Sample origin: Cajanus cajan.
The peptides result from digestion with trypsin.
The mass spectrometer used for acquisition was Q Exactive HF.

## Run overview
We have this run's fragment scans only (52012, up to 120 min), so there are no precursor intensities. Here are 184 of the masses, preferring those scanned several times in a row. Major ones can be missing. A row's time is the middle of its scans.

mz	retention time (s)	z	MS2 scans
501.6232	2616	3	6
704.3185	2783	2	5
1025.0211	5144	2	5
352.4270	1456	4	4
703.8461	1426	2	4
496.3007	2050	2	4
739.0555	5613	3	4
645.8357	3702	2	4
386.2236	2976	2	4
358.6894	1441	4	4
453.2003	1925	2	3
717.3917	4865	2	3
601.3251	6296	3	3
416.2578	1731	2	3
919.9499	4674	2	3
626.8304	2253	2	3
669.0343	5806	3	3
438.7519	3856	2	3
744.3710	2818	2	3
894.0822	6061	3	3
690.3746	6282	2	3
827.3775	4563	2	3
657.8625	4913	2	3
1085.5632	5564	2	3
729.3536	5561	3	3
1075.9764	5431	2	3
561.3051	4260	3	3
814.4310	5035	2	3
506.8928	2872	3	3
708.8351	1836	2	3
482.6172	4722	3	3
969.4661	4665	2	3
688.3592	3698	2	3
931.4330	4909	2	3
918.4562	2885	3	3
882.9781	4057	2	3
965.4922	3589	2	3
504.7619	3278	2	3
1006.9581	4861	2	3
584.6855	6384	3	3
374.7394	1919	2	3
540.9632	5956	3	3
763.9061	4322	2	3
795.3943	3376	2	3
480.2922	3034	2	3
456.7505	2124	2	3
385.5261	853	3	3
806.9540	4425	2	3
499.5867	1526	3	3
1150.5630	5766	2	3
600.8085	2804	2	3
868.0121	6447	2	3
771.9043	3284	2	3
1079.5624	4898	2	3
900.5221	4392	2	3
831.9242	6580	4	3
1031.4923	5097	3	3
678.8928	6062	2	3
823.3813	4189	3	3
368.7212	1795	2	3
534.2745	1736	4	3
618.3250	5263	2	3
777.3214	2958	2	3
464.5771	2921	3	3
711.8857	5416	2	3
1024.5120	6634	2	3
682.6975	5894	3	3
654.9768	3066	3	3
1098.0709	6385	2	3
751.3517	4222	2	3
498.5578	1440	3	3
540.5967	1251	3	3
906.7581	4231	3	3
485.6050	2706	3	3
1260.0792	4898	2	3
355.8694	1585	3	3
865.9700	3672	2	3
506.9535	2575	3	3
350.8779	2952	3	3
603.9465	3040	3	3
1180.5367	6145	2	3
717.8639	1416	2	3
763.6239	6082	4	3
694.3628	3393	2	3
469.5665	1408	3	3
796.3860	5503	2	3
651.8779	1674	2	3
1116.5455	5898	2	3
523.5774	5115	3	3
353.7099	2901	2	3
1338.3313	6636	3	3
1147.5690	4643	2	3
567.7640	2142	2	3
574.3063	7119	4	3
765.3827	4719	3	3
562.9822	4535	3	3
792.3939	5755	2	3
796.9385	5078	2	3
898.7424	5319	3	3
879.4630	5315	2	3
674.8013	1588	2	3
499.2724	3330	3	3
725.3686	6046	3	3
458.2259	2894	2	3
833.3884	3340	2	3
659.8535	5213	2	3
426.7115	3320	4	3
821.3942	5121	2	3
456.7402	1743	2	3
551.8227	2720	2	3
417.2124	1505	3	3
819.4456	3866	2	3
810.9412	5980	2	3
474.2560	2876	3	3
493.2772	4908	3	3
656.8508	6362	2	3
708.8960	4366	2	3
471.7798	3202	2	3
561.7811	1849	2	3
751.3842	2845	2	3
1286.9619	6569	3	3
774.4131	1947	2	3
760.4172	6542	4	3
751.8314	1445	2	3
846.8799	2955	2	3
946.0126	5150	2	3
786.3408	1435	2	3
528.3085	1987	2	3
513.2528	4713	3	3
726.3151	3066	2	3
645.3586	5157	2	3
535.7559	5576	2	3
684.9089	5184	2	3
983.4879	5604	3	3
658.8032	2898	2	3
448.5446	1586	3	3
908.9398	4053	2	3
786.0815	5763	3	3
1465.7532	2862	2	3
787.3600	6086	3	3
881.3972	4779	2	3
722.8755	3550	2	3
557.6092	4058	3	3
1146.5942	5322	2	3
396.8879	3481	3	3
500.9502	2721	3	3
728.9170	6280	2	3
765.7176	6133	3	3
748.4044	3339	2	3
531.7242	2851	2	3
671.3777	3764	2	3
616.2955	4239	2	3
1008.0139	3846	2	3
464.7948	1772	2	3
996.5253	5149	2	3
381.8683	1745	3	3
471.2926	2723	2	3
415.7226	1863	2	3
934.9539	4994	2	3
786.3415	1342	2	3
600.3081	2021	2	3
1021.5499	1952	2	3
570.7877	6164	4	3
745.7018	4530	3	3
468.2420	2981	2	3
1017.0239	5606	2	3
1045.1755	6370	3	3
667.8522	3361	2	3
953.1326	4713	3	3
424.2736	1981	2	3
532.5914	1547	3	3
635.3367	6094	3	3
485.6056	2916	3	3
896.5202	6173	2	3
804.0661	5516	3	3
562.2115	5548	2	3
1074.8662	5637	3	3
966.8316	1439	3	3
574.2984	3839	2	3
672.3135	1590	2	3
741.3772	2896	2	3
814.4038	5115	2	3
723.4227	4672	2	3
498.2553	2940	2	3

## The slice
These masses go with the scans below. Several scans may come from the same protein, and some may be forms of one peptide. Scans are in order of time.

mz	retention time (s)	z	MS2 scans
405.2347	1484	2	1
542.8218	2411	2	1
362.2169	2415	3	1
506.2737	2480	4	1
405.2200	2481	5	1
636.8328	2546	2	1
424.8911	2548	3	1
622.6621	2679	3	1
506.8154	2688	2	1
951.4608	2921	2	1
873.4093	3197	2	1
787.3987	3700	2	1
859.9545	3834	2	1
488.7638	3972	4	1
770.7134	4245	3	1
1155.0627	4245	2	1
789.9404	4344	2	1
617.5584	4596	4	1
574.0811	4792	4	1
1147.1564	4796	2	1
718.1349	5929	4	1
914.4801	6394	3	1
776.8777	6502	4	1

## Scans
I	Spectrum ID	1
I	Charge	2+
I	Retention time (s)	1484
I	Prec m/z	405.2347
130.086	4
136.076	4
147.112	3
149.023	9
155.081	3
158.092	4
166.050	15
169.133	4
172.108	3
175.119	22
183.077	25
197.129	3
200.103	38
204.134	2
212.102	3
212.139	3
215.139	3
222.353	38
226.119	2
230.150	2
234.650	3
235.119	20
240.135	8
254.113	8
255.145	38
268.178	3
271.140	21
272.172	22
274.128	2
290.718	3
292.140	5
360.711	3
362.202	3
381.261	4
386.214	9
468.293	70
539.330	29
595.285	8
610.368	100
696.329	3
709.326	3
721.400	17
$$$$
What each peak is: 158.092 -> y1-NH3, 169.133 -> int PV-CO, 172.108 -> a2, 175.119 -> y1, 183.077 -> b2-NH3, 197.129 -> int PV, 200.103 -> b2, 234.650 -> y4 2+, 240.135 -> int AAP, 254.113 -> b3-NH3, 255.145 -> y2-NH3, 271.140 -> b3, 272.172 -> y2, 468.293 -> y4, 539.330 -> y5, 610.368 -> y6, 721.400 -> y7-NH3
Peptide: AQAAPVPR (high, 99%)

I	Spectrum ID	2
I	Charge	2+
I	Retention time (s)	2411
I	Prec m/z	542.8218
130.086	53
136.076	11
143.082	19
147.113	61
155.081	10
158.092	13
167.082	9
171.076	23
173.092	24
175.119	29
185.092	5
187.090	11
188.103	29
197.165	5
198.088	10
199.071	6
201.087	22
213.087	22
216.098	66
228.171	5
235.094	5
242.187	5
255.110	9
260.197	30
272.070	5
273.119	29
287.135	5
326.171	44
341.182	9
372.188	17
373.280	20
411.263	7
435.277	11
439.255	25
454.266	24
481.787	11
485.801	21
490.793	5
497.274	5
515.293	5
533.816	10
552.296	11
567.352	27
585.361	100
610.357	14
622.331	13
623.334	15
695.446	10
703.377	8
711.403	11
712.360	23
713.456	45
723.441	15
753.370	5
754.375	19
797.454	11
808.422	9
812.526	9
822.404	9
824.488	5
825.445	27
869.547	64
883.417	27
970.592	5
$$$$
What each peak is: 130.086 -> y1-NH3, 147.113 -> y1, 185.092 -> int PD-CO, 188.103 -> a2, 198.088 -> b2-H2O, 199.071 -> b2-NH3, 213.087 -> int PD, 216.098 -> b2, 228.171 -> int VK, 242.187 -> y2-H2O, 255.110 -> b3-H2O, 260.197 -> y2, 273.119 -> b3, 326.171 -> int PDI, 341.182 -> int KPD, 372.188 -> b4, 373.280 -> y3, 435.277 -> y8 2+, 439.255 -> int PDIL, 454.266 -> int KPDI, 485.801 -> y9 2+, 533.816 -> parent-H2O 2+, 567.352 -> y5-H2O, 585.361 -> y5, 695.446 -> y6-H2O, 712.360 -> b7, 713.456 -> y6, 797.454 -> a8, 808.422 -> b8-NH3, 812.526 -> y7, 825.445 -> b8, 869.547 -> y8, 970.592 -> y9
Peptide: NTGVKPDILK (high, 99%)

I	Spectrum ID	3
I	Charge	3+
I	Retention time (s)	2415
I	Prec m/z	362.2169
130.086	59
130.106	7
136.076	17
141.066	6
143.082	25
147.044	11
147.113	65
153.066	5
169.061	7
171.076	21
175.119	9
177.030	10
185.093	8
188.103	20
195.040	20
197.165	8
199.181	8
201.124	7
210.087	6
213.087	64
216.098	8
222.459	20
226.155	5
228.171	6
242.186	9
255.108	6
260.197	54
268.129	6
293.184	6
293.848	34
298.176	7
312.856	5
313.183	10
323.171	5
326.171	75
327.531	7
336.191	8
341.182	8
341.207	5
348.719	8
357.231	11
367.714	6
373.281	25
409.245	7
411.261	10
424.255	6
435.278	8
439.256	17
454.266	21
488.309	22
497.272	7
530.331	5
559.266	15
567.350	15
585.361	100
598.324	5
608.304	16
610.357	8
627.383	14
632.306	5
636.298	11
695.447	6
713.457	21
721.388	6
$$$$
The same neutral mass as scan 2, at another charge and at about the same time. Shared peaks include that scan's b2, y1, y2, y3, y5, y6 and y8 2+.
What each peak is: 130.086 -> y1-NH3, 147.113 -> y1, 185.093 -> int PD-CO, 188.103 -> a2, 213.087 -> int PD, 216.098 -> b2, 226.155 -> int KP, 228.171 -> int VK, 242.186 -> y2-H2O, 255.108 -> b3-H2O, 260.197 -> y2, 293.184 -> y5 2+, 326.171 -> int PDI, 341.182 -> int KPD, 348.719 -> y6-NH3 2+, 357.231 -> y6 2+, 373.281 -> y3, 435.278 -> y8 2+, 439.256 -> int PDIL, 454.266 -> int KPDI, 488.309 -> y4, 567.350 -> y5-H2O, 585.361 -> y5, 695.447 -> y6-H2O, 713.457 -> y6
Peptide: NTGVKPDILK (high, 99%)

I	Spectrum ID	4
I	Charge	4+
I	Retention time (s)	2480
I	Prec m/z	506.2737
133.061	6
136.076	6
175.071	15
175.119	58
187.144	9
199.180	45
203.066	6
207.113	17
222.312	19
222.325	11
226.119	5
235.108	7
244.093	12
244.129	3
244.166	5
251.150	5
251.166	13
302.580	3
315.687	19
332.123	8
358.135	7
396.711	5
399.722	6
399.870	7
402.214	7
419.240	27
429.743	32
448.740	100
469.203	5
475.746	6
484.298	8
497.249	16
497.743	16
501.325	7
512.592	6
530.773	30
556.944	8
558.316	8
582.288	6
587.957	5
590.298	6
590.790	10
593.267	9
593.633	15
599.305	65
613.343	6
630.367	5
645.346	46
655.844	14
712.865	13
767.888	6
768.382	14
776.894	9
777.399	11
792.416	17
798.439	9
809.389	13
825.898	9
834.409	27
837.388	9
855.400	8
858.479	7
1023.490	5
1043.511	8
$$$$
What each peak is: 175.071 -> int SD-CO, 175.119 -> y1, 199.180 -> a2, 203.066 -> int SD, 244.093 -> int DQ, 244.129 -> int KD, 251.150 -> int LH, 251.166 -> y4 2+, 315.687 -> y5 2+, 358.135 -> int DQN, 399.870 -> y10 3+, 429.743 -> y7 2+, 484.298 -> y4-NH3, 501.325 -> y4, 530.773 -> y9 2+, 590.298 -> y10-H2O 2+, 590.790 -> y10-NH3 2+, 599.305 -> y10 2+, 613.343 -> y5-NH3, 630.367 -> y5, 655.844 -> y11 2+, 712.865 -> y12 2+, 767.888 -> y13-H2O 2+, 768.382 -> y13-NH3 2+, 776.894 -> y13 2+, 777.399 -> y13 2+ M+1, 825.898 -> y14-NH3 2+, 834.409 -> y14 2+, 858.479 -> y7, 1043.511 -> y9-NH3
Peptide: LIKDQNLHSDVEEGIRR (high, 99%)

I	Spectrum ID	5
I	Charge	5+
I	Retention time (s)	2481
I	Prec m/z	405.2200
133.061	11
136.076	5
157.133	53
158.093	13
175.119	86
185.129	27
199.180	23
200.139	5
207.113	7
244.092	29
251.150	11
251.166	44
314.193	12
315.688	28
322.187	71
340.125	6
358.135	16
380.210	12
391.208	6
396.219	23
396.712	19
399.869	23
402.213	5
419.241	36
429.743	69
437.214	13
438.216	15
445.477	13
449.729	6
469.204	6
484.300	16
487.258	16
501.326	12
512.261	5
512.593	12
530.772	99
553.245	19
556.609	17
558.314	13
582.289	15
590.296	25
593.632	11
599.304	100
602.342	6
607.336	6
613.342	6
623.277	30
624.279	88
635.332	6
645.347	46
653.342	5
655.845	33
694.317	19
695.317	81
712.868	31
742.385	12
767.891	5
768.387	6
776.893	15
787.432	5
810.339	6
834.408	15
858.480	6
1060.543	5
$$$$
The same neutral mass as scan 4, at another charge and at about the same time. Recurring here: that scan's y7 2+, y9 2+, y10 2+, y10 3+, y11 2+, y12 2+, y13 2+ and y14 2+.
What each peak is: 158.093 -> y1-NH3, 175.119 -> y1, 199.180 -> a2, 244.092 -> int DQ, 251.150 -> int LH, 251.166 -> y4 2+, 314.193 -> y2-NH3, 315.688 -> y5 2+, 340.125 -> int HSD, 358.135 -> int DQN, 380.210 -> y6 2+, 399.869 -> y10 3+, 429.743 -> y7 2+, 484.300 -> y4-NH3, 487.258 -> y8 2+, 501.326 -> y4, 530.772 -> y9 2+, 556.609 -> y14 3+, 590.296 -> y10-H2O 2+, 599.304 -> y10 2+, 613.342 -> y5-NH3, 655.845 -> y11 2+, 712.868 -> y12 2+, 742.385 -> y6-NH3, 767.891 -> y13-H2O 2+, 768.387 -> y13-NH3 2+, 776.893 -> y13 2+, 834.408 -> y14 2+, 858.480 -> y7, 1060.543 -> y9
Peptide: LIKDQNLHSDVEEGIRR (high, 99%)

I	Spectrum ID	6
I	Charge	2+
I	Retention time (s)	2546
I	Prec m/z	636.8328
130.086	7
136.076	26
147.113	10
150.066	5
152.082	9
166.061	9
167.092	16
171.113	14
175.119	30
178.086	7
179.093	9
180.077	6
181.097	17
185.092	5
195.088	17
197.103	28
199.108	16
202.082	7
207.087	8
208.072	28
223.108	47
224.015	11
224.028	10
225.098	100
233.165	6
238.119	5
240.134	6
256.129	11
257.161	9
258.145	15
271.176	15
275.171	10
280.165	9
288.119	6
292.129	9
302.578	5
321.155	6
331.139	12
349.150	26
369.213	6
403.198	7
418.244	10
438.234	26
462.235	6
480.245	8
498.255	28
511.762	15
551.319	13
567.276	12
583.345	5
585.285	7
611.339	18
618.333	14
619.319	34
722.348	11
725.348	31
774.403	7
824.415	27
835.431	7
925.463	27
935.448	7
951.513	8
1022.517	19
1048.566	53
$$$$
What each peak is: 130.086 -> y1-NH3, 136.076 -> imm Y, 147.113 -> y1, 197.103 -> a2, 207.087 -> b2-H2O, 225.098 -> b2, 238.119 -> int PSA-H2O, 256.129 -> int PSA, 257.161 -> y2-H2O, 258.145 -> y2-NH3, 275.171 -> y2, 369.213 -> int PSAL, 438.234 -> y3, 498.255 -> int PSALE, 551.319 -> y4, 611.339 -> int PSALEI, 722.348 -> b7, 835.431 -> b8, 951.513 -> y8, 1048.566 -> y9
Peptide: SHPSALEIYQK (high, 99%)

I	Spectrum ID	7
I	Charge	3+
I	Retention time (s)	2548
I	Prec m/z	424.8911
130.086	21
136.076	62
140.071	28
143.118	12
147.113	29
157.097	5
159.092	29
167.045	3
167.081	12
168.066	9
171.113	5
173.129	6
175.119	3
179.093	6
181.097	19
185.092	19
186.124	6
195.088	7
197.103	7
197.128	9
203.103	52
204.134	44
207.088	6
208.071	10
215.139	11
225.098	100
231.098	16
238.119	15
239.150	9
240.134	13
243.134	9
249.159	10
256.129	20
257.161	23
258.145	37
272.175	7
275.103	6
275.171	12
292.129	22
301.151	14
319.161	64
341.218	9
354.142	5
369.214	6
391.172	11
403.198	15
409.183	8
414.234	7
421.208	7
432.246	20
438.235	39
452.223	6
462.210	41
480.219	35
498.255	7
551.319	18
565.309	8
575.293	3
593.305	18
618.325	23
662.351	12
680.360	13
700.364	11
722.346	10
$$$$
The same neutral mass as scan 6, in a different charge state and at about the same time. The peaks in common include that scan's b2, b7, y1, y2, y3 and y4.
What each peak is: 130.086 -> y1-NH3, 136.076 -> imm Y, 147.113 -> y1, 157.097 -> int PS-CO, 167.081 -> int PS-H2O, 185.092 -> int PS, 197.103 -> a2, 207.088 -> b2-H2O, 215.139 -> int LE-CO, 225.098 -> b2, 238.119 -> int PSA-H2O, 243.134 -> int LE, 256.129 -> int PSA, 257.161 -> y2-H2O, 258.145 -> y2-NH3, 275.171 -> y2, 292.129 -> int YQ, 369.214 -> int PSAL, 391.172 -> b4-H2O, 409.183 -> b4, 421.208 -> y3-NH3, 438.235 -> y3, 452.223 -> a5, 462.210 -> b5-H2O, 480.219 -> b5, 498.255 -> int PSALE, 551.319 -> y4, 565.309 -> a6, 575.293 -> b6-H2O, 593.305 -> b6, 662.351 -> y5-H2O, 680.360 -> y5, 722.346 -> b7
Peptide: SHPSALEIYQK (high, 99%)

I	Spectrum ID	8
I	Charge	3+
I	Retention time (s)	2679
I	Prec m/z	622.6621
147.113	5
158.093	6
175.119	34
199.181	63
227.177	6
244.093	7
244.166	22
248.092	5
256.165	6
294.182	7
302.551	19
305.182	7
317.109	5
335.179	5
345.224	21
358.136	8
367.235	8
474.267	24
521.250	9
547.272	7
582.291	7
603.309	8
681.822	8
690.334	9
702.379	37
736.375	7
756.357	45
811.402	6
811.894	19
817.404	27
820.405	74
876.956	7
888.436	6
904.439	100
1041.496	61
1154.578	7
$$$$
Against scan 5, the neutral mass is about 156.10 Da lighter. The peaks in common include that scan's y1. Shifted by that mass, divided by the ion's charge: that scan's y4 to 345.224 (y3 here), y7 to 702.379 (y6 here), y9 to 904.439 (y8 here), y10 2+ to 521.250 (y9 2+ here), y14 2+ to 756.357 (y13 2+ here).
What each peak is: 158.093 -> y1-NH3, 175.119 -> y1, 199.181 -> a2, 227.177 -> b2, 244.093 -> int DQ, 345.224 -> y3, 358.136 -> int DQN, 474.267 -> y4, 521.250 -> y9 2+, 547.272 -> y14 3+, 603.309 -> y5, 690.334 -> y12-NH3 2+, 702.379 -> y6, 756.357 -> y13 2+, 811.402 -> y14-H2O 2+, 811.894 -> y14-NH3 2+, 817.404 -> y7, 820.405 -> y14 2+, 904.439 -> y8, 1041.496 -> y9, 1154.578 -> y10
Peptide: LIKDQNLHSDVEEGIR (high, 99%)

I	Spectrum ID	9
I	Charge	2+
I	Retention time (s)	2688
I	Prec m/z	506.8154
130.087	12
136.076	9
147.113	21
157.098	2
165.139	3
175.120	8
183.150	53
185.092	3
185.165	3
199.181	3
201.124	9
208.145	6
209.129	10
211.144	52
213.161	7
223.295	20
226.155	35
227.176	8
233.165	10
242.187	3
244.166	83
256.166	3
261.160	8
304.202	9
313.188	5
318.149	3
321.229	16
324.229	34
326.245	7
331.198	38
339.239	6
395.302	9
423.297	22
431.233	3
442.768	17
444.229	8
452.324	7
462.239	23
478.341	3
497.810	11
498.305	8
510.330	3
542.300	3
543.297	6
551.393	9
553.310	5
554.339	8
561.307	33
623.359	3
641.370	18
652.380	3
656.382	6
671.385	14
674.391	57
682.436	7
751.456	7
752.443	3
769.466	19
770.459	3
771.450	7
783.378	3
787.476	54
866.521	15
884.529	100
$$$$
What each peak is: 130.087 -> y1-NH3, 147.113 -> y1, 157.098 -> int SP-CO, 183.150 -> int PL-CO, 185.092 -> int SP, 185.165 -> int IV-CO, 199.181 -> int LI-CO, 208.145 -> b2-H2O, 209.129 -> b2-NH3, 211.144 -> int PL, 213.161 -> int IV, 226.155 -> b2, 227.176 -> int LI, 244.166 -> y2, 313.188 -> y3-H2O, 318.149 -> int VMS, 321.229 -> b3-H2O, 324.229 -> int PLI, 326.245 -> int LIV, 331.198 -> y3, 339.239 -> b3, 423.297 -> int PLIV, 431.233 -> int IVMS, 442.768 -> y8 2+, 444.229 -> y4-H2O, 452.324 -> b4, 462.239 -> y4, 497.810 -> parent-H2O 2+, 498.305 -> parent-NH3 2+, 543.297 -> y5-H2O, 551.393 -> b5, 554.339 -> int PLIVM, 561.307 -> y5, 641.370 -> int PLIVMS, 656.382 -> y6-H2O, 674.391 -> y6, 682.436 -> b6, 751.456 -> b7-H2O, 752.443 -> b7-NH3, 769.466 -> b7, 787.476 -> y7, 866.521 -> b8, 884.529 -> y8
Peptide: KPLIVMSPK (high, 99%)

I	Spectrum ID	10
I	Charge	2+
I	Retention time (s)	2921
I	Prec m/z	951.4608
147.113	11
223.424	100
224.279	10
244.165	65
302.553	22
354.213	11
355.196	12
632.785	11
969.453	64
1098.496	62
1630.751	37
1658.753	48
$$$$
What each peak is: 147.113 -> y1, 244.165 -> y2, 354.213 -> y3-H2O, 355.196 -> y3-NH3, 632.785 -> b11-H2O 2+, 969.453 -> b8, 1098.496 -> b9, 1630.751 -> a14, 1658.753 -> b14
Peptide: RFGHNEIDEPSFTQPK (fairly high, 90%)

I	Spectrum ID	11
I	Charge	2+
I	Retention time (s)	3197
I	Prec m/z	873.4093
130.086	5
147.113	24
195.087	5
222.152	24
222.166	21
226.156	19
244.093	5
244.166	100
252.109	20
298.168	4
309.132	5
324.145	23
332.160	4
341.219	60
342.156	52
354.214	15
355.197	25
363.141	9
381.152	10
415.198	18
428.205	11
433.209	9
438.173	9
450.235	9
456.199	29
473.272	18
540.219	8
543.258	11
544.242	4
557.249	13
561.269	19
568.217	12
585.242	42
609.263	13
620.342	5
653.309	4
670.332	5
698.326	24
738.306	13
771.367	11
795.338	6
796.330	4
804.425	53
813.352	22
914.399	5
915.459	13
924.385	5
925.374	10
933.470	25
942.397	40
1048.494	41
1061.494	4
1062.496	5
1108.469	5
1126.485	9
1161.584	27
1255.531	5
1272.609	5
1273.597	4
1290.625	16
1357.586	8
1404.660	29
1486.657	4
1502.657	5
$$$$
Compared with scan 10, this peptide measures about 156.10 Da lighter. Recurring here: that scan's y1 and y2. Shifted by that mass: scan 10's b8 to 813.352 (b7 here), b9 to 942.397 (b8 here), b14 to 1502.657 (b13 here).
What each peak is: 130.086 -> y1-NH3, 147.113 -> y1, 195.087 -> int GH, 226.156 -> y2-H2O, 244.093 -> int NE, 244.166 -> y2, 252.109 -> int HN, 309.132 -> int GHN, 324.145 -> b3-H2O, 332.160 -> int PSF, 342.156 -> b3, 354.214 -> y3-H2O, 355.197 -> y3-NH3, 363.141 -> int HNE-H2O, 381.152 -> int HNE, 428.205 -> a4, 433.209 -> int PSFT, 438.173 -> int GHNE, 456.199 -> b4, 473.272 -> y4, 557.249 -> a5, 561.269 -> int PSFTQ, 568.217 -> b5-NH3, 585.242 -> b5, 620.342 -> y5, 670.332 -> a6, 698.326 -> b6, 771.367 -> y13 2+, 795.338 -> b7-H2O, 796.330 -> b7-NH3, 804.425 -> y7, 813.352 -> b7, 914.399 -> a8, 915.459 -> y8-H2O, 924.385 -> b8-H2O, 925.374 -> b8-NH3, 933.470 -> y8, 942.397 -> b8, 1048.494 -> y9, 1108.469 -> b10-H2O, 1126.485 -> b10, 1161.584 -> y10, 1255.531 -> b11-H2O, 1272.609 -> y11-H2O, 1273.597 -> y11-NH3, 1290.625 -> y11, 1404.660 -> y12, 1502.657 -> b13
Peptide: FGHNEIDEPSFTQPK (high, 99%)

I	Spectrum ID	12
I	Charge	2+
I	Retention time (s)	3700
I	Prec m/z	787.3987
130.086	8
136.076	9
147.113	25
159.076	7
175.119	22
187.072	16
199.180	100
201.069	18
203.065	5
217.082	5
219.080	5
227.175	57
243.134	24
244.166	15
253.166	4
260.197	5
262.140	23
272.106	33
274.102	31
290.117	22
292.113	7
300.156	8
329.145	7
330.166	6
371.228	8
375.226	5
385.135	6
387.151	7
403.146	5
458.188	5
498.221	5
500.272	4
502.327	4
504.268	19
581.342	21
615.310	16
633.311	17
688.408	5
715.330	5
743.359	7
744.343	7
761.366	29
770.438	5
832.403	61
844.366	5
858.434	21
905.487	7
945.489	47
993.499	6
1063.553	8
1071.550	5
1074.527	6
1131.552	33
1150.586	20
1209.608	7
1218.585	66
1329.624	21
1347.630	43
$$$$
What each peak is: 130.086 -> y1-NH3, 147.113 -> y1, 159.076 -> int GE-CO, 187.072 -> int GE, 199.180 -> a2, 217.082 -> int ES, 227.175 -> b2, 243.134 -> int LE, 262.140 -> y2, 274.102 -> int ESG, 300.156 -> int GEL, 329.145 -> int AQE, 330.166 -> int LES, 375.226 -> y3, 387.151 -> int QEE, 403.146 -> int ESGE, 458.188 -> int AQEE, 500.272 -> b5, 504.268 -> y4, 633.311 -> y5, 743.359 -> y6-H2O, 744.343 -> y6-NH3, 761.366 -> y6, 832.403 -> y7, 945.489 -> y8, 1074.527 -> y9, 1131.552 -> y10, 1218.585 -> y11, 1329.624 -> y12-H2O, 1347.630 -> y12
Peptide: LLESGELAQEEIDK (high, 99%)

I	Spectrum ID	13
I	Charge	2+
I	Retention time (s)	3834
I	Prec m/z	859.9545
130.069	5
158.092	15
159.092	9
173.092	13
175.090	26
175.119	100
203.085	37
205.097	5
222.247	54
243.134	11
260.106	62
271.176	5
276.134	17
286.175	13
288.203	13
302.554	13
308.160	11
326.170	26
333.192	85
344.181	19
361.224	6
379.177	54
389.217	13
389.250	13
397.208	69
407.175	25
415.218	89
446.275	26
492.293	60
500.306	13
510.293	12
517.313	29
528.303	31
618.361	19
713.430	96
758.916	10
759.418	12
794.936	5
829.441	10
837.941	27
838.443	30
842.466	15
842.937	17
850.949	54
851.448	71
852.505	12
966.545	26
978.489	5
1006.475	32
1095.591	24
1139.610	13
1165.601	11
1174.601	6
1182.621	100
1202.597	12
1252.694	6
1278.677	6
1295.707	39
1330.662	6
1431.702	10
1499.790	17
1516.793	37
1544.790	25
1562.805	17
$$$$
What each peak is: 158.092 -> y1-NH3, 175.090 -> a2, 175.119 -> y1, 203.085 -> b2, 205.097 -> int GF, 260.106 -> b3, 271.176 -> y2-NH3, 276.134 -> int AGF, 288.203 -> y2, 379.177 -> a4, 389.217 -> int AGFL, 389.250 -> y3, 407.175 -> b4, 492.293 -> y8 2+, 517.313 -> y4, 713.430 -> y6, 758.916 -> y13 2+, 759.418 -> y13 2+ M+1, 850.949 -> parent-H2O 2+, 851.448 -> parent-NH3 2+, 852.505 -> y7-NH3, 966.545 -> y8-NH3, 978.489 -> a9, 1006.475 -> b9, 1095.591 -> y9-NH3, 1174.601 -> a11, 1182.621 -> y10-NH3, 1202.597 -> b11, 1295.707 -> y11-NH3, 1330.662 -> b12, 1431.702 -> b13, 1499.790 -> y13-NH3, 1516.793 -> a14, 1544.790 -> b14
Peptide: MAGFLSENRPVQTLR (high, 99%)

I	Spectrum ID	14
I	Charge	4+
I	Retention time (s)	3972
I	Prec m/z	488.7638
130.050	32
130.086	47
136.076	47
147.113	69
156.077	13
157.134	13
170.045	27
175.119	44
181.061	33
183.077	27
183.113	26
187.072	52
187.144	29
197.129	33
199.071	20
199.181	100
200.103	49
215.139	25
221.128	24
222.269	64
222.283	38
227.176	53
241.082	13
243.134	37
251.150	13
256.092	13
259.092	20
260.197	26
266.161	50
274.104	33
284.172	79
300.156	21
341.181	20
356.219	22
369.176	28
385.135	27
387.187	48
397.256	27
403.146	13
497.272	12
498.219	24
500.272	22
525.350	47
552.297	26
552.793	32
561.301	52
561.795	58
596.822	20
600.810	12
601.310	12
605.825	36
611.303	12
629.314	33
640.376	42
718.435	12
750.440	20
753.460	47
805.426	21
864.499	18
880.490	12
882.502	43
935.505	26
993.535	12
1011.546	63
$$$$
Against scan 12, this peptide measures about 378.24 Da heavier. Shared peaks include scan 12's b2, b5 and y1. Moved by the same mass: that scan's y2 to 640.376 (y5 here), y3 to 753.460 (y6 here), y4 to 882.502 (y7 here), y5 to 1011.546 (y8 here).
What each peak is: 130.086 -> y1-NH3, 147.113 -> y1, 187.072 -> int GE, 199.181 -> a2, 200.103 -> int AQ, 215.139 -> int LE-CO, 227.176 -> b2, 241.082 -> int EE-H2O, 243.134 -> int LE, 251.150 -> int IH, 256.092 -> int ESG-H2O, 259.092 -> int EE, 266.161 -> y2-H2O, 274.104 -> int ESG, 284.172 -> y2, 300.156 -> int GEL, 356.219 -> b3, 387.187 -> int LESG, 397.256 -> y3, 403.146 -> int ESGE, 497.272 -> y8-H2O 2+, 500.272 -> b5, 525.350 -> y4, 561.301 -> y9-H2O 2+, 561.795 -> y9-NH3 2+, 596.822 -> y10-H2O 2+, 605.825 -> y10 2+, 611.303 -> b6-H2O, 629.314 -> b6, 640.376 -> y5, 753.460 -> y6, 864.499 -> y7-H2O, 882.502 -> y7, 993.535 -> y8-H2O, 1011.546 -> y8
Peptide: LLESGELAQEEIDKIHK (high, 99%)

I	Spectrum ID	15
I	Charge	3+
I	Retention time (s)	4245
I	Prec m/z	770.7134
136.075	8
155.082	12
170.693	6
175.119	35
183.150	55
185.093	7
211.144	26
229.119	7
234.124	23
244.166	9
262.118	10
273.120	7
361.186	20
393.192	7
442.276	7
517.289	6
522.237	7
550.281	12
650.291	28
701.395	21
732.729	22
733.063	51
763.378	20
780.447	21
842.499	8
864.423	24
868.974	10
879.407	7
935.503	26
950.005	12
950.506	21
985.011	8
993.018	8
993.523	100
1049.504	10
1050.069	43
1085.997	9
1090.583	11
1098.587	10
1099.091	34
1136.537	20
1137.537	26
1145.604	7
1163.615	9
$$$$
What each peak is: 175.119 -> y1, 234.124 -> a2, 262.118 -> b2, 273.120 -> int SGQ, 361.186 -> b3, 393.192 -> y3, 522.237 -> y4, 650.291 -> y5, 763.378 -> y6, 864.423 -> y7, 1049.504 -> y9, 1136.537 -> y10, 1137.537 -> y10 M+1
Peptide: NFVGQATTSPGISGQTIQESMR as its M+1 isotope (fairly high, 90%)

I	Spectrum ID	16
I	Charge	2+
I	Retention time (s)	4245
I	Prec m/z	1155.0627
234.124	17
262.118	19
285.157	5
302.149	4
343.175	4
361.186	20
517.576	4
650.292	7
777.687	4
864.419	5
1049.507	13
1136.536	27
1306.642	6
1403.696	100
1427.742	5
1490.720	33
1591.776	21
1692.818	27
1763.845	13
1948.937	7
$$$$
What each peak is: 234.124 -> a2, 262.118 -> b2, 285.157 -> int VGQ, 343.175 -> b3-H2O, 361.186 -> b3, 650.292 -> y5, 864.419 -> y7, 1049.507 -> y9, 1136.536 -> y10, 1306.642 -> y12, 1403.696 -> y13, 1490.720 -> y14, 1591.776 -> y15, 1692.818 -> y16, 1763.845 -> y17, 1948.937 -> y19
Peptide: NFVGQATTSPGISGQTIQESMR (high, 99%)

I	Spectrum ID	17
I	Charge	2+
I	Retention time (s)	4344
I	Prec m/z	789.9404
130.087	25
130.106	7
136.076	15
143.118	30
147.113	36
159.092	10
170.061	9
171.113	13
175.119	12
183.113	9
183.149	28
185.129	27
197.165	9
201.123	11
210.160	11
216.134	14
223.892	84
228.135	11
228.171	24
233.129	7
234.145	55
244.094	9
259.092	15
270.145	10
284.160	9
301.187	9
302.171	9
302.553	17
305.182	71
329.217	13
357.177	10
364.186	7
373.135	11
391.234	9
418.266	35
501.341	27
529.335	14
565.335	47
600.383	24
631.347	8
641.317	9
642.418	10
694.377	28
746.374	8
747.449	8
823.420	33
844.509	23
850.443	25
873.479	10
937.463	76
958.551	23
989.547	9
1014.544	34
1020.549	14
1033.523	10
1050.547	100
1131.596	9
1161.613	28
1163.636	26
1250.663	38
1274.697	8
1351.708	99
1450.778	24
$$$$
What each peak is: 130.087 -> y1-NH3, 147.113 -> y1, 183.113 -> int VT-H2O, 185.129 -> int LA, 201.123 -> int VT, 210.160 -> b2-H2O, 216.134 -> y2-H2O, 228.135 -> int LN, 228.171 -> b2, 234.145 -> y2, 244.094 -> int NE, 259.092 -> int EE, 284.160 -> int TSI-H2O, 302.171 -> int TSI, 305.182 -> y3, 329.217 -> b3, 357.177 -> int LNE, 373.135 -> int NEE, 418.266 -> y4, 501.341 -> a5, 529.335 -> b5, 565.335 -> y5, 642.418 -> b6, 694.377 -> y6, 823.420 -> y7, 937.463 -> y8, 1014.544 -> b9, 1033.523 -> y9-NH3, 1050.547 -> y9, 1161.613 -> b10, 1163.636 -> y10, 1250.663 -> y11, 1274.697 -> b11, 1351.708 -> y12, 1450.778 -> y13
Peptide: KVTSILNEEFLASK (high, 99%)

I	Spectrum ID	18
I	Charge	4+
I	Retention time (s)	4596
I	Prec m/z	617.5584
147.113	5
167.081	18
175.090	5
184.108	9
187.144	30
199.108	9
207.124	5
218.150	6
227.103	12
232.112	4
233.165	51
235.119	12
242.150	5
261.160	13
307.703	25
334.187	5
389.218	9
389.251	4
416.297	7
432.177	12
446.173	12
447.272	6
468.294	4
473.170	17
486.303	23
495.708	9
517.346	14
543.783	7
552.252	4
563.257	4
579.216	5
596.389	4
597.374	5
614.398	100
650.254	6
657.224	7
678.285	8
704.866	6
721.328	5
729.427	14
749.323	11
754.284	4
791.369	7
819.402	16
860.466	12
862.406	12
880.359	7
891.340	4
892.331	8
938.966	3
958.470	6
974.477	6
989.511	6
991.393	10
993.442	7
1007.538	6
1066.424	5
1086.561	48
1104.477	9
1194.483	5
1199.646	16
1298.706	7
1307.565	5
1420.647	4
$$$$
What each peak is: 147.113 -> y1, 199.108 -> int PT, 207.124 -> int PH-CO, 227.103 -> int PE, 233.165 -> a2, 235.119 -> int PH, 242.150 -> int LQ, 261.160 -> b2, 307.703 -> y5 2+, 334.187 -> int PHV, 389.218 -> b3, 416.297 -> y3, 446.173 -> int QMAD, 447.272 -> int PHVI, 468.294 -> int PTLR, 473.170 -> int PEMD, 517.346 -> y4, 543.783 -> y9 2+, 596.389 -> y5-H2O, 597.374 -> y5-NH3, 614.398 -> y5, 729.427 -> y6, 860.466 -> y7, 938.966 -> y16 2+, 974.477 -> y17 2+, 989.511 -> y8, 1086.561 -> y9, 1199.646 -> y10, 1298.706 -> y11
Peptide: FLQMADDNPHVIPEMDPTLRK (high, 99%)

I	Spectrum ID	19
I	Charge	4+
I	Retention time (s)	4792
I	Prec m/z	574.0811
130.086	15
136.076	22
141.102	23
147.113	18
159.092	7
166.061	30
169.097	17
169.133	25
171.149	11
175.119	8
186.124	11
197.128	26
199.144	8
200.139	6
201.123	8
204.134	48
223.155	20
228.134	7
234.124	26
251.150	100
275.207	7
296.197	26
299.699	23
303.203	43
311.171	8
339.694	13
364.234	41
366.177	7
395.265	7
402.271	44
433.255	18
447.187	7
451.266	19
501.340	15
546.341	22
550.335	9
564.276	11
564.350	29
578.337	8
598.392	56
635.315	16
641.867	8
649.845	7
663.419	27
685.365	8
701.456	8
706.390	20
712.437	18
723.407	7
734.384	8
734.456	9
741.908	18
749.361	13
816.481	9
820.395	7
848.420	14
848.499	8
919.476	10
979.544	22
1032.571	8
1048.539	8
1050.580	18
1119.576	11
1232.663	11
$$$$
What each peak is: 130.086 -> y1-NH3, 147.113 -> y1, 169.133 -> int PV-CO, 171.149 -> int VV-CO, 186.124 -> y2-H2O, 197.128 -> int PV, 199.144 -> int VV, 201.123 -> int LS, 204.134 -> y2, 223.155 -> a2, 251.150 -> b2, 296.197 -> int PVV, 299.699 -> y6 2+, 303.203 -> y3, 311.171 -> int VNP, 364.234 -> b3, 395.265 -> int PVVV, 402.271 -> y4, 433.255 -> b4-H2O, 451.266 -> b4, 501.340 -> y5, 546.341 -> b5-H2O, 564.276 -> int PSHLE, 564.350 -> b5, 598.392 -> y6, 635.315 -> int PSHLEA, 641.867 -> b12 2+, 663.419 -> b6, 706.390 -> b13 2+, 712.437 -> y7, 723.407 -> y14 2+, 734.456 -> b7, 741.908 -> b14 2+, 848.499 -> b8
Peptide: IHLSLVANPSHLEAVNPVVVGK (high, 99%)

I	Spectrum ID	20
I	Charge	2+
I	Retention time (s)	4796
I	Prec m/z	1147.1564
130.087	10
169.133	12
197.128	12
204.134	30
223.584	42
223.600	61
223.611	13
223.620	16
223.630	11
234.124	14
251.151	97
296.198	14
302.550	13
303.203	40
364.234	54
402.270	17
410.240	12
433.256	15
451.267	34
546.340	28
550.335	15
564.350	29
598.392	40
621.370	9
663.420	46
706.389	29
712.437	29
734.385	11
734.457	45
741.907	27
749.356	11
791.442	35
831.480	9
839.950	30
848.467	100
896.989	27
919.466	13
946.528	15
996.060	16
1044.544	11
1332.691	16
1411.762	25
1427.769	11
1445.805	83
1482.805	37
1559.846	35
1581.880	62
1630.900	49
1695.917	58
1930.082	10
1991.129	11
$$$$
The same neutral mass as scan 19, at another charge and at about the same time. Shared peaks include scan 19's b7, b13 2+, b14 2+, y2, y3, y4, y6 and y7.
What each peak is: 130.087 -> y1-NH3, 169.133 -> int PV-CO, 197.128 -> int PV, 204.134 -> y2, 251.151 -> b2, 296.198 -> int PVV, 303.203 -> y3, 364.234 -> b3, 402.270 -> y4, 410.240 -> int VNPV, 433.256 -> b4-H2O, 451.267 -> b4, 546.340 -> b5-H2O, 564.350 -> b5, 598.392 -> y6, 663.420 -> b6, 706.389 -> b13 2+, 712.437 -> y7, 734.457 -> b7, 741.907 -> b14 2+, 791.442 -> b15 2+, 831.480 -> b8-NH3, 839.950 -> b16-NH3 2+, 848.467 -> b16 2+, 896.989 -> b17 2+, 946.528 -> b18 2+, 996.060 -> b19 2+, 1411.762 -> b13, 1445.805 -> y14, 1482.805 -> b14, 1559.846 -> y15, 1581.880 -> b15, 1630.900 -> y16, 1695.917 -> b16, 1930.082 -> y19, 1991.129 -> b19
Peptide: IHLSLVANPSHLEAVNPVVVGK (high, 99%)

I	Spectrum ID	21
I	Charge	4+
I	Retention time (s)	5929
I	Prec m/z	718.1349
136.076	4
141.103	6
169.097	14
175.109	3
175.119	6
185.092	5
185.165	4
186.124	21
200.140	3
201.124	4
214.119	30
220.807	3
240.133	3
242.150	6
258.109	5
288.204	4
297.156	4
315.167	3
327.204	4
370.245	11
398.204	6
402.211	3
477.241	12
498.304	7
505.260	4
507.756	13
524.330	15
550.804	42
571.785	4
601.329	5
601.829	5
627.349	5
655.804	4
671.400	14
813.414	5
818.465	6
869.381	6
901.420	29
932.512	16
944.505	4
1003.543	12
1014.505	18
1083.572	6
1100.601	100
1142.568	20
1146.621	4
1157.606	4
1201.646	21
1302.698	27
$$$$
What each peak is: 141.103 -> int PA-CO, 169.097 -> int PA, 175.119 -> y1, 186.124 -> int VN-CO, 201.124 -> int VT, 214.119 -> int VN, 240.133 -> b2-NH3, 242.150 -> int QI, 258.109 -> int QE, 288.204 -> y2, 297.156 -> int NVT-H2O, 315.167 -> int NVT, 327.204 -> int IVN, 370.245 -> b3, 498.304 -> b4, 507.756 -> b8 2+, 524.330 -> y4, 550.804 -> y9 2+, 571.785 -> b9 2+, 601.329 -> y10 2+, 601.829 -> y10 2+ M+1, 627.349 -> b5, 671.400 -> y5, 818.465 -> y6, 901.420 -> b7, 932.512 -> y7, 1003.543 -> y8, 1014.505 -> b8, 1083.572 -> y9-NH3, 1100.601 -> y9, 1142.568 -> b9, 1201.646 -> y10, 1302.698 -> y11
Peptide: KQIQEC[Carbamidomethyl]NLQIVNVTTPANFFHVLR (high, 99%)

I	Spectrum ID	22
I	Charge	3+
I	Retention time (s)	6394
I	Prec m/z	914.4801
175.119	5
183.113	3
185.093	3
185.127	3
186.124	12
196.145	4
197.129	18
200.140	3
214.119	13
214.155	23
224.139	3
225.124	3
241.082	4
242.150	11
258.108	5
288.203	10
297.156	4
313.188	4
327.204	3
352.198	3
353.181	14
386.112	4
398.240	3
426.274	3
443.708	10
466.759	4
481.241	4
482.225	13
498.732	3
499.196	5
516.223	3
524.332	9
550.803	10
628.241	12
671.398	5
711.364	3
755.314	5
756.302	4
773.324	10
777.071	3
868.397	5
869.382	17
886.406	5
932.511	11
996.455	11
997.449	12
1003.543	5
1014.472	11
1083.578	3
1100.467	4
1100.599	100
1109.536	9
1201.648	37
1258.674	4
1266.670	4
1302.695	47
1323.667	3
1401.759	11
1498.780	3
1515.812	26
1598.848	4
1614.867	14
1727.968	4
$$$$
Compared with scan 21, the neutral mass is about 128.09 Da lighter. Recurring here: scan 21's y4, y5, y7, y8, y9, y9 2+, y10 and y11. Shifted by that mass: that scan's b3 to 242.150 (b2 here), b7 to 773.324 (b6 here), b8 to 886.406 (b7 here), b9 to 1014.472 (b8 here).
What each peak is: 175.119 -> y1, 186.124 -> int VN-CO, 214.119 -> int VN, 214.155 -> a2, 224.139 -> b2-H2O, 225.124 -> b2-NH3, 242.150 -> b2, 258.108 -> int QE, 288.203 -> y2, 313.188 -> int VNV, 327.204 -> int IVN, 352.198 -> b3-H2O, 353.181 -> b3-NH3, 426.274 -> int IVNV, 466.759 -> y7 2+, 481.241 -> b4-H2O, 482.225 -> b4-NH3, 516.223 -> int C[Carbamidomethyl]NLQ, 524.332 -> y4, 550.803 -> y9 2+, 671.398 -> y5, 755.314 -> b6-H2O, 756.302 -> b6-NH3, 773.324 -> b6, 868.397 -> b7-H2O, 869.382 -> b7-NH3, 886.406 -> b7, 932.511 -> y7, 996.455 -> b8-H2O, 997.449 -> b8-NH3, 1003.543 -> y8, 1014.472 -> b8, 1083.578 -> y9-NH3, 1100.599 -> y9, 1109.536 -> b9-H2O, 1201.648 -> y10, 1302.695 -> y11, 1401.759 -> y12, 1498.780 -> y13-NH3, 1515.812 -> y13, 1614.867 -> y14, 1727.968 -> y15
Peptide: QIQEC[Carbamidomethyl]NLQIVNVTTPANFFHVLR (high, 99%)

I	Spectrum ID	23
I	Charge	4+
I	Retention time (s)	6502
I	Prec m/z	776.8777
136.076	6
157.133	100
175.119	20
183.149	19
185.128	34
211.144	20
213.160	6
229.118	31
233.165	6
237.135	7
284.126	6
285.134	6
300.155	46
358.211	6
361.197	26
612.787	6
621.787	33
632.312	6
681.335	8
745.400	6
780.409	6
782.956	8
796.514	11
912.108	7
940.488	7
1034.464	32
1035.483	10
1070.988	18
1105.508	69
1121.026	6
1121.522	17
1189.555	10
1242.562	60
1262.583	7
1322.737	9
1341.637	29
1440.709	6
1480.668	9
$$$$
What each peak is: 157.133 -> a2, 175.119 -> y1, 183.149 -> int PI-CO, 185.128 -> b2, 211.144 -> int PI, 229.118 -> int LD, 237.135 -> int HV, 284.126 -> int DAP, 285.134 -> int FH, 300.155 -> b3, 358.211 -> int PIF, 361.197 -> y2, 612.787 -> y10-H2O 2+, 621.787 -> y10 2+, 632.312 -> y5, 745.400 -> y6, 912.108 -> y24 3+, 1034.464 -> y8, 1070.988 -> y19 2+, 1105.508 -> y9, 1242.562 -> y10, 1262.583 -> y22 2+, 1341.637 -> y11, 1440.709 -> y12
Peptide: ALDAPIFHVNGDDVEAVVHAC[Carbamidomethyl]ELAAEWR (high, 99%)

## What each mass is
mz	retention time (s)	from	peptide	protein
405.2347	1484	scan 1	AQAAPVPR	2-oxoglutarate dehydrogenase, mitochondrial (A0A151S7H9)
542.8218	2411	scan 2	NTGVKPDILK	2-oxoglutarate dehydrogenase, mitochondrial (A0A151S7H9)
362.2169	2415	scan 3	NTGVKPDILK	2-oxoglutarate dehydrogenase, mitochondrial (A0A151S7H9)
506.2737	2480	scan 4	LIKDQNLHSDVEEGIRR	2-oxoglutarate dehydrogenase, mitochondrial (A0A151S7H9)
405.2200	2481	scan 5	LIKDQNLHSDVEEGIRR	2-oxoglutarate dehydrogenase, mitochondrial (A0A151S7H9)
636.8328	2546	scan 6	SHPSALEIYQK	2-oxoglutarate dehydrogenase, mitochondrial (A0A151S7H9)
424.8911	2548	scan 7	SHPSALEIYQK	2-oxoglutarate dehydrogenase, mitochondrial (A0A151S7H9)
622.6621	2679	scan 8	LIKDQNLHSDVEEGIR	2-oxoglutarate dehydrogenase, mitochondrial (A0A151S7H9)
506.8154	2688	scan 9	KPLIVMSPK	2-oxoglutarate dehydrogenase, mitochondrial (A0A151S7H9)
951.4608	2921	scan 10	RFGHNEIDEPSFTQPK	2-oxoglutarate dehydrogenase, mitochondrial (A0A151S7H9)
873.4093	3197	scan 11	FGHNEIDEPSFTQPK	2-oxoglutarate dehydrogenase, mitochondrial (A0A151S7H9)
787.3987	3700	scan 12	LLESGELAQEEIDK	2-oxoglutarate dehydrogenase, mitochondrial (A0A151S7H9)
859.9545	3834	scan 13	MAGFLSENRPVQTLR	2-oxoglutarate dehydrogenase, mitochondrial (A0A151S7H9)
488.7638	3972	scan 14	LLESGELAQEEIDKIHK	2-oxoglutarate dehydrogenase, mitochondrial (A0A151S7H9)
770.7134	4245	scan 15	NFVGQATTSPGISGQTIQESMR as its M+1 isotope	2-oxoglutarate dehydrogenase, mitochondrial (A0A151S7H9)
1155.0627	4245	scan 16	NFVGQATTSPGISGQTIQESMR	2-oxoglutarate dehydrogenase, mitochondrial (A0A151S7H9)
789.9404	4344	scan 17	KVTSILNEEFLASK	2-oxoglutarate dehydrogenase, mitochondrial (A0A151S7H9)
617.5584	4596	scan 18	FLQMADDNPHVIPEMDPTLRK	2-oxoglutarate dehydrogenase, mitochondrial (A0A151S7H9)
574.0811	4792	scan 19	IHLSLVANPSHLEAVNPVVVGK	2-oxoglutarate dehydrogenase, mitochondrial (A0A151S7H9)
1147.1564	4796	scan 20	IHLSLVANPSHLEAVNPVVVGK	2-oxoglutarate dehydrogenase, mitochondrial (A0A151S7H9)
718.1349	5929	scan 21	KQIQEC[Carbamidomethyl]NLQIVNVTTPANFFHVLR	2-oxoglutarate dehydrogenase, mitochondrial (A0A151S7H9)
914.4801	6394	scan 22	QIQEC[Carbamidomethyl]NLQIVNVTTPANFFHVLR	2-oxoglutarate dehydrogenase, mitochondrial (A0A151S7H9)
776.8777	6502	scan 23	ALDAPIFHVNGDDVEAVVHAC[Carbamidomethyl]ELAAEWR	2-oxoglutarate dehydrogenase, mitochondrial (A0A151S7H9)

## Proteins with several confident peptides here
- Scans 1, 2, 3, 4, 5, 6, 7, 8, 9, 10, 11, 12, 13, 14, 15, 16, 17, 18, 19, 20, 21, 22 and 23: 18 peptides of 2-oxoglutarate dehydrogenase, mitochondrial (KK1_027441, A0A151S7H9). These scans cover residues 56-63, 107-128, 183-197, 276-297, 377-404, 420-435, 442-452, 454-484, 512-521, 705-748, 757-765 and 799-815 of its 942 residues.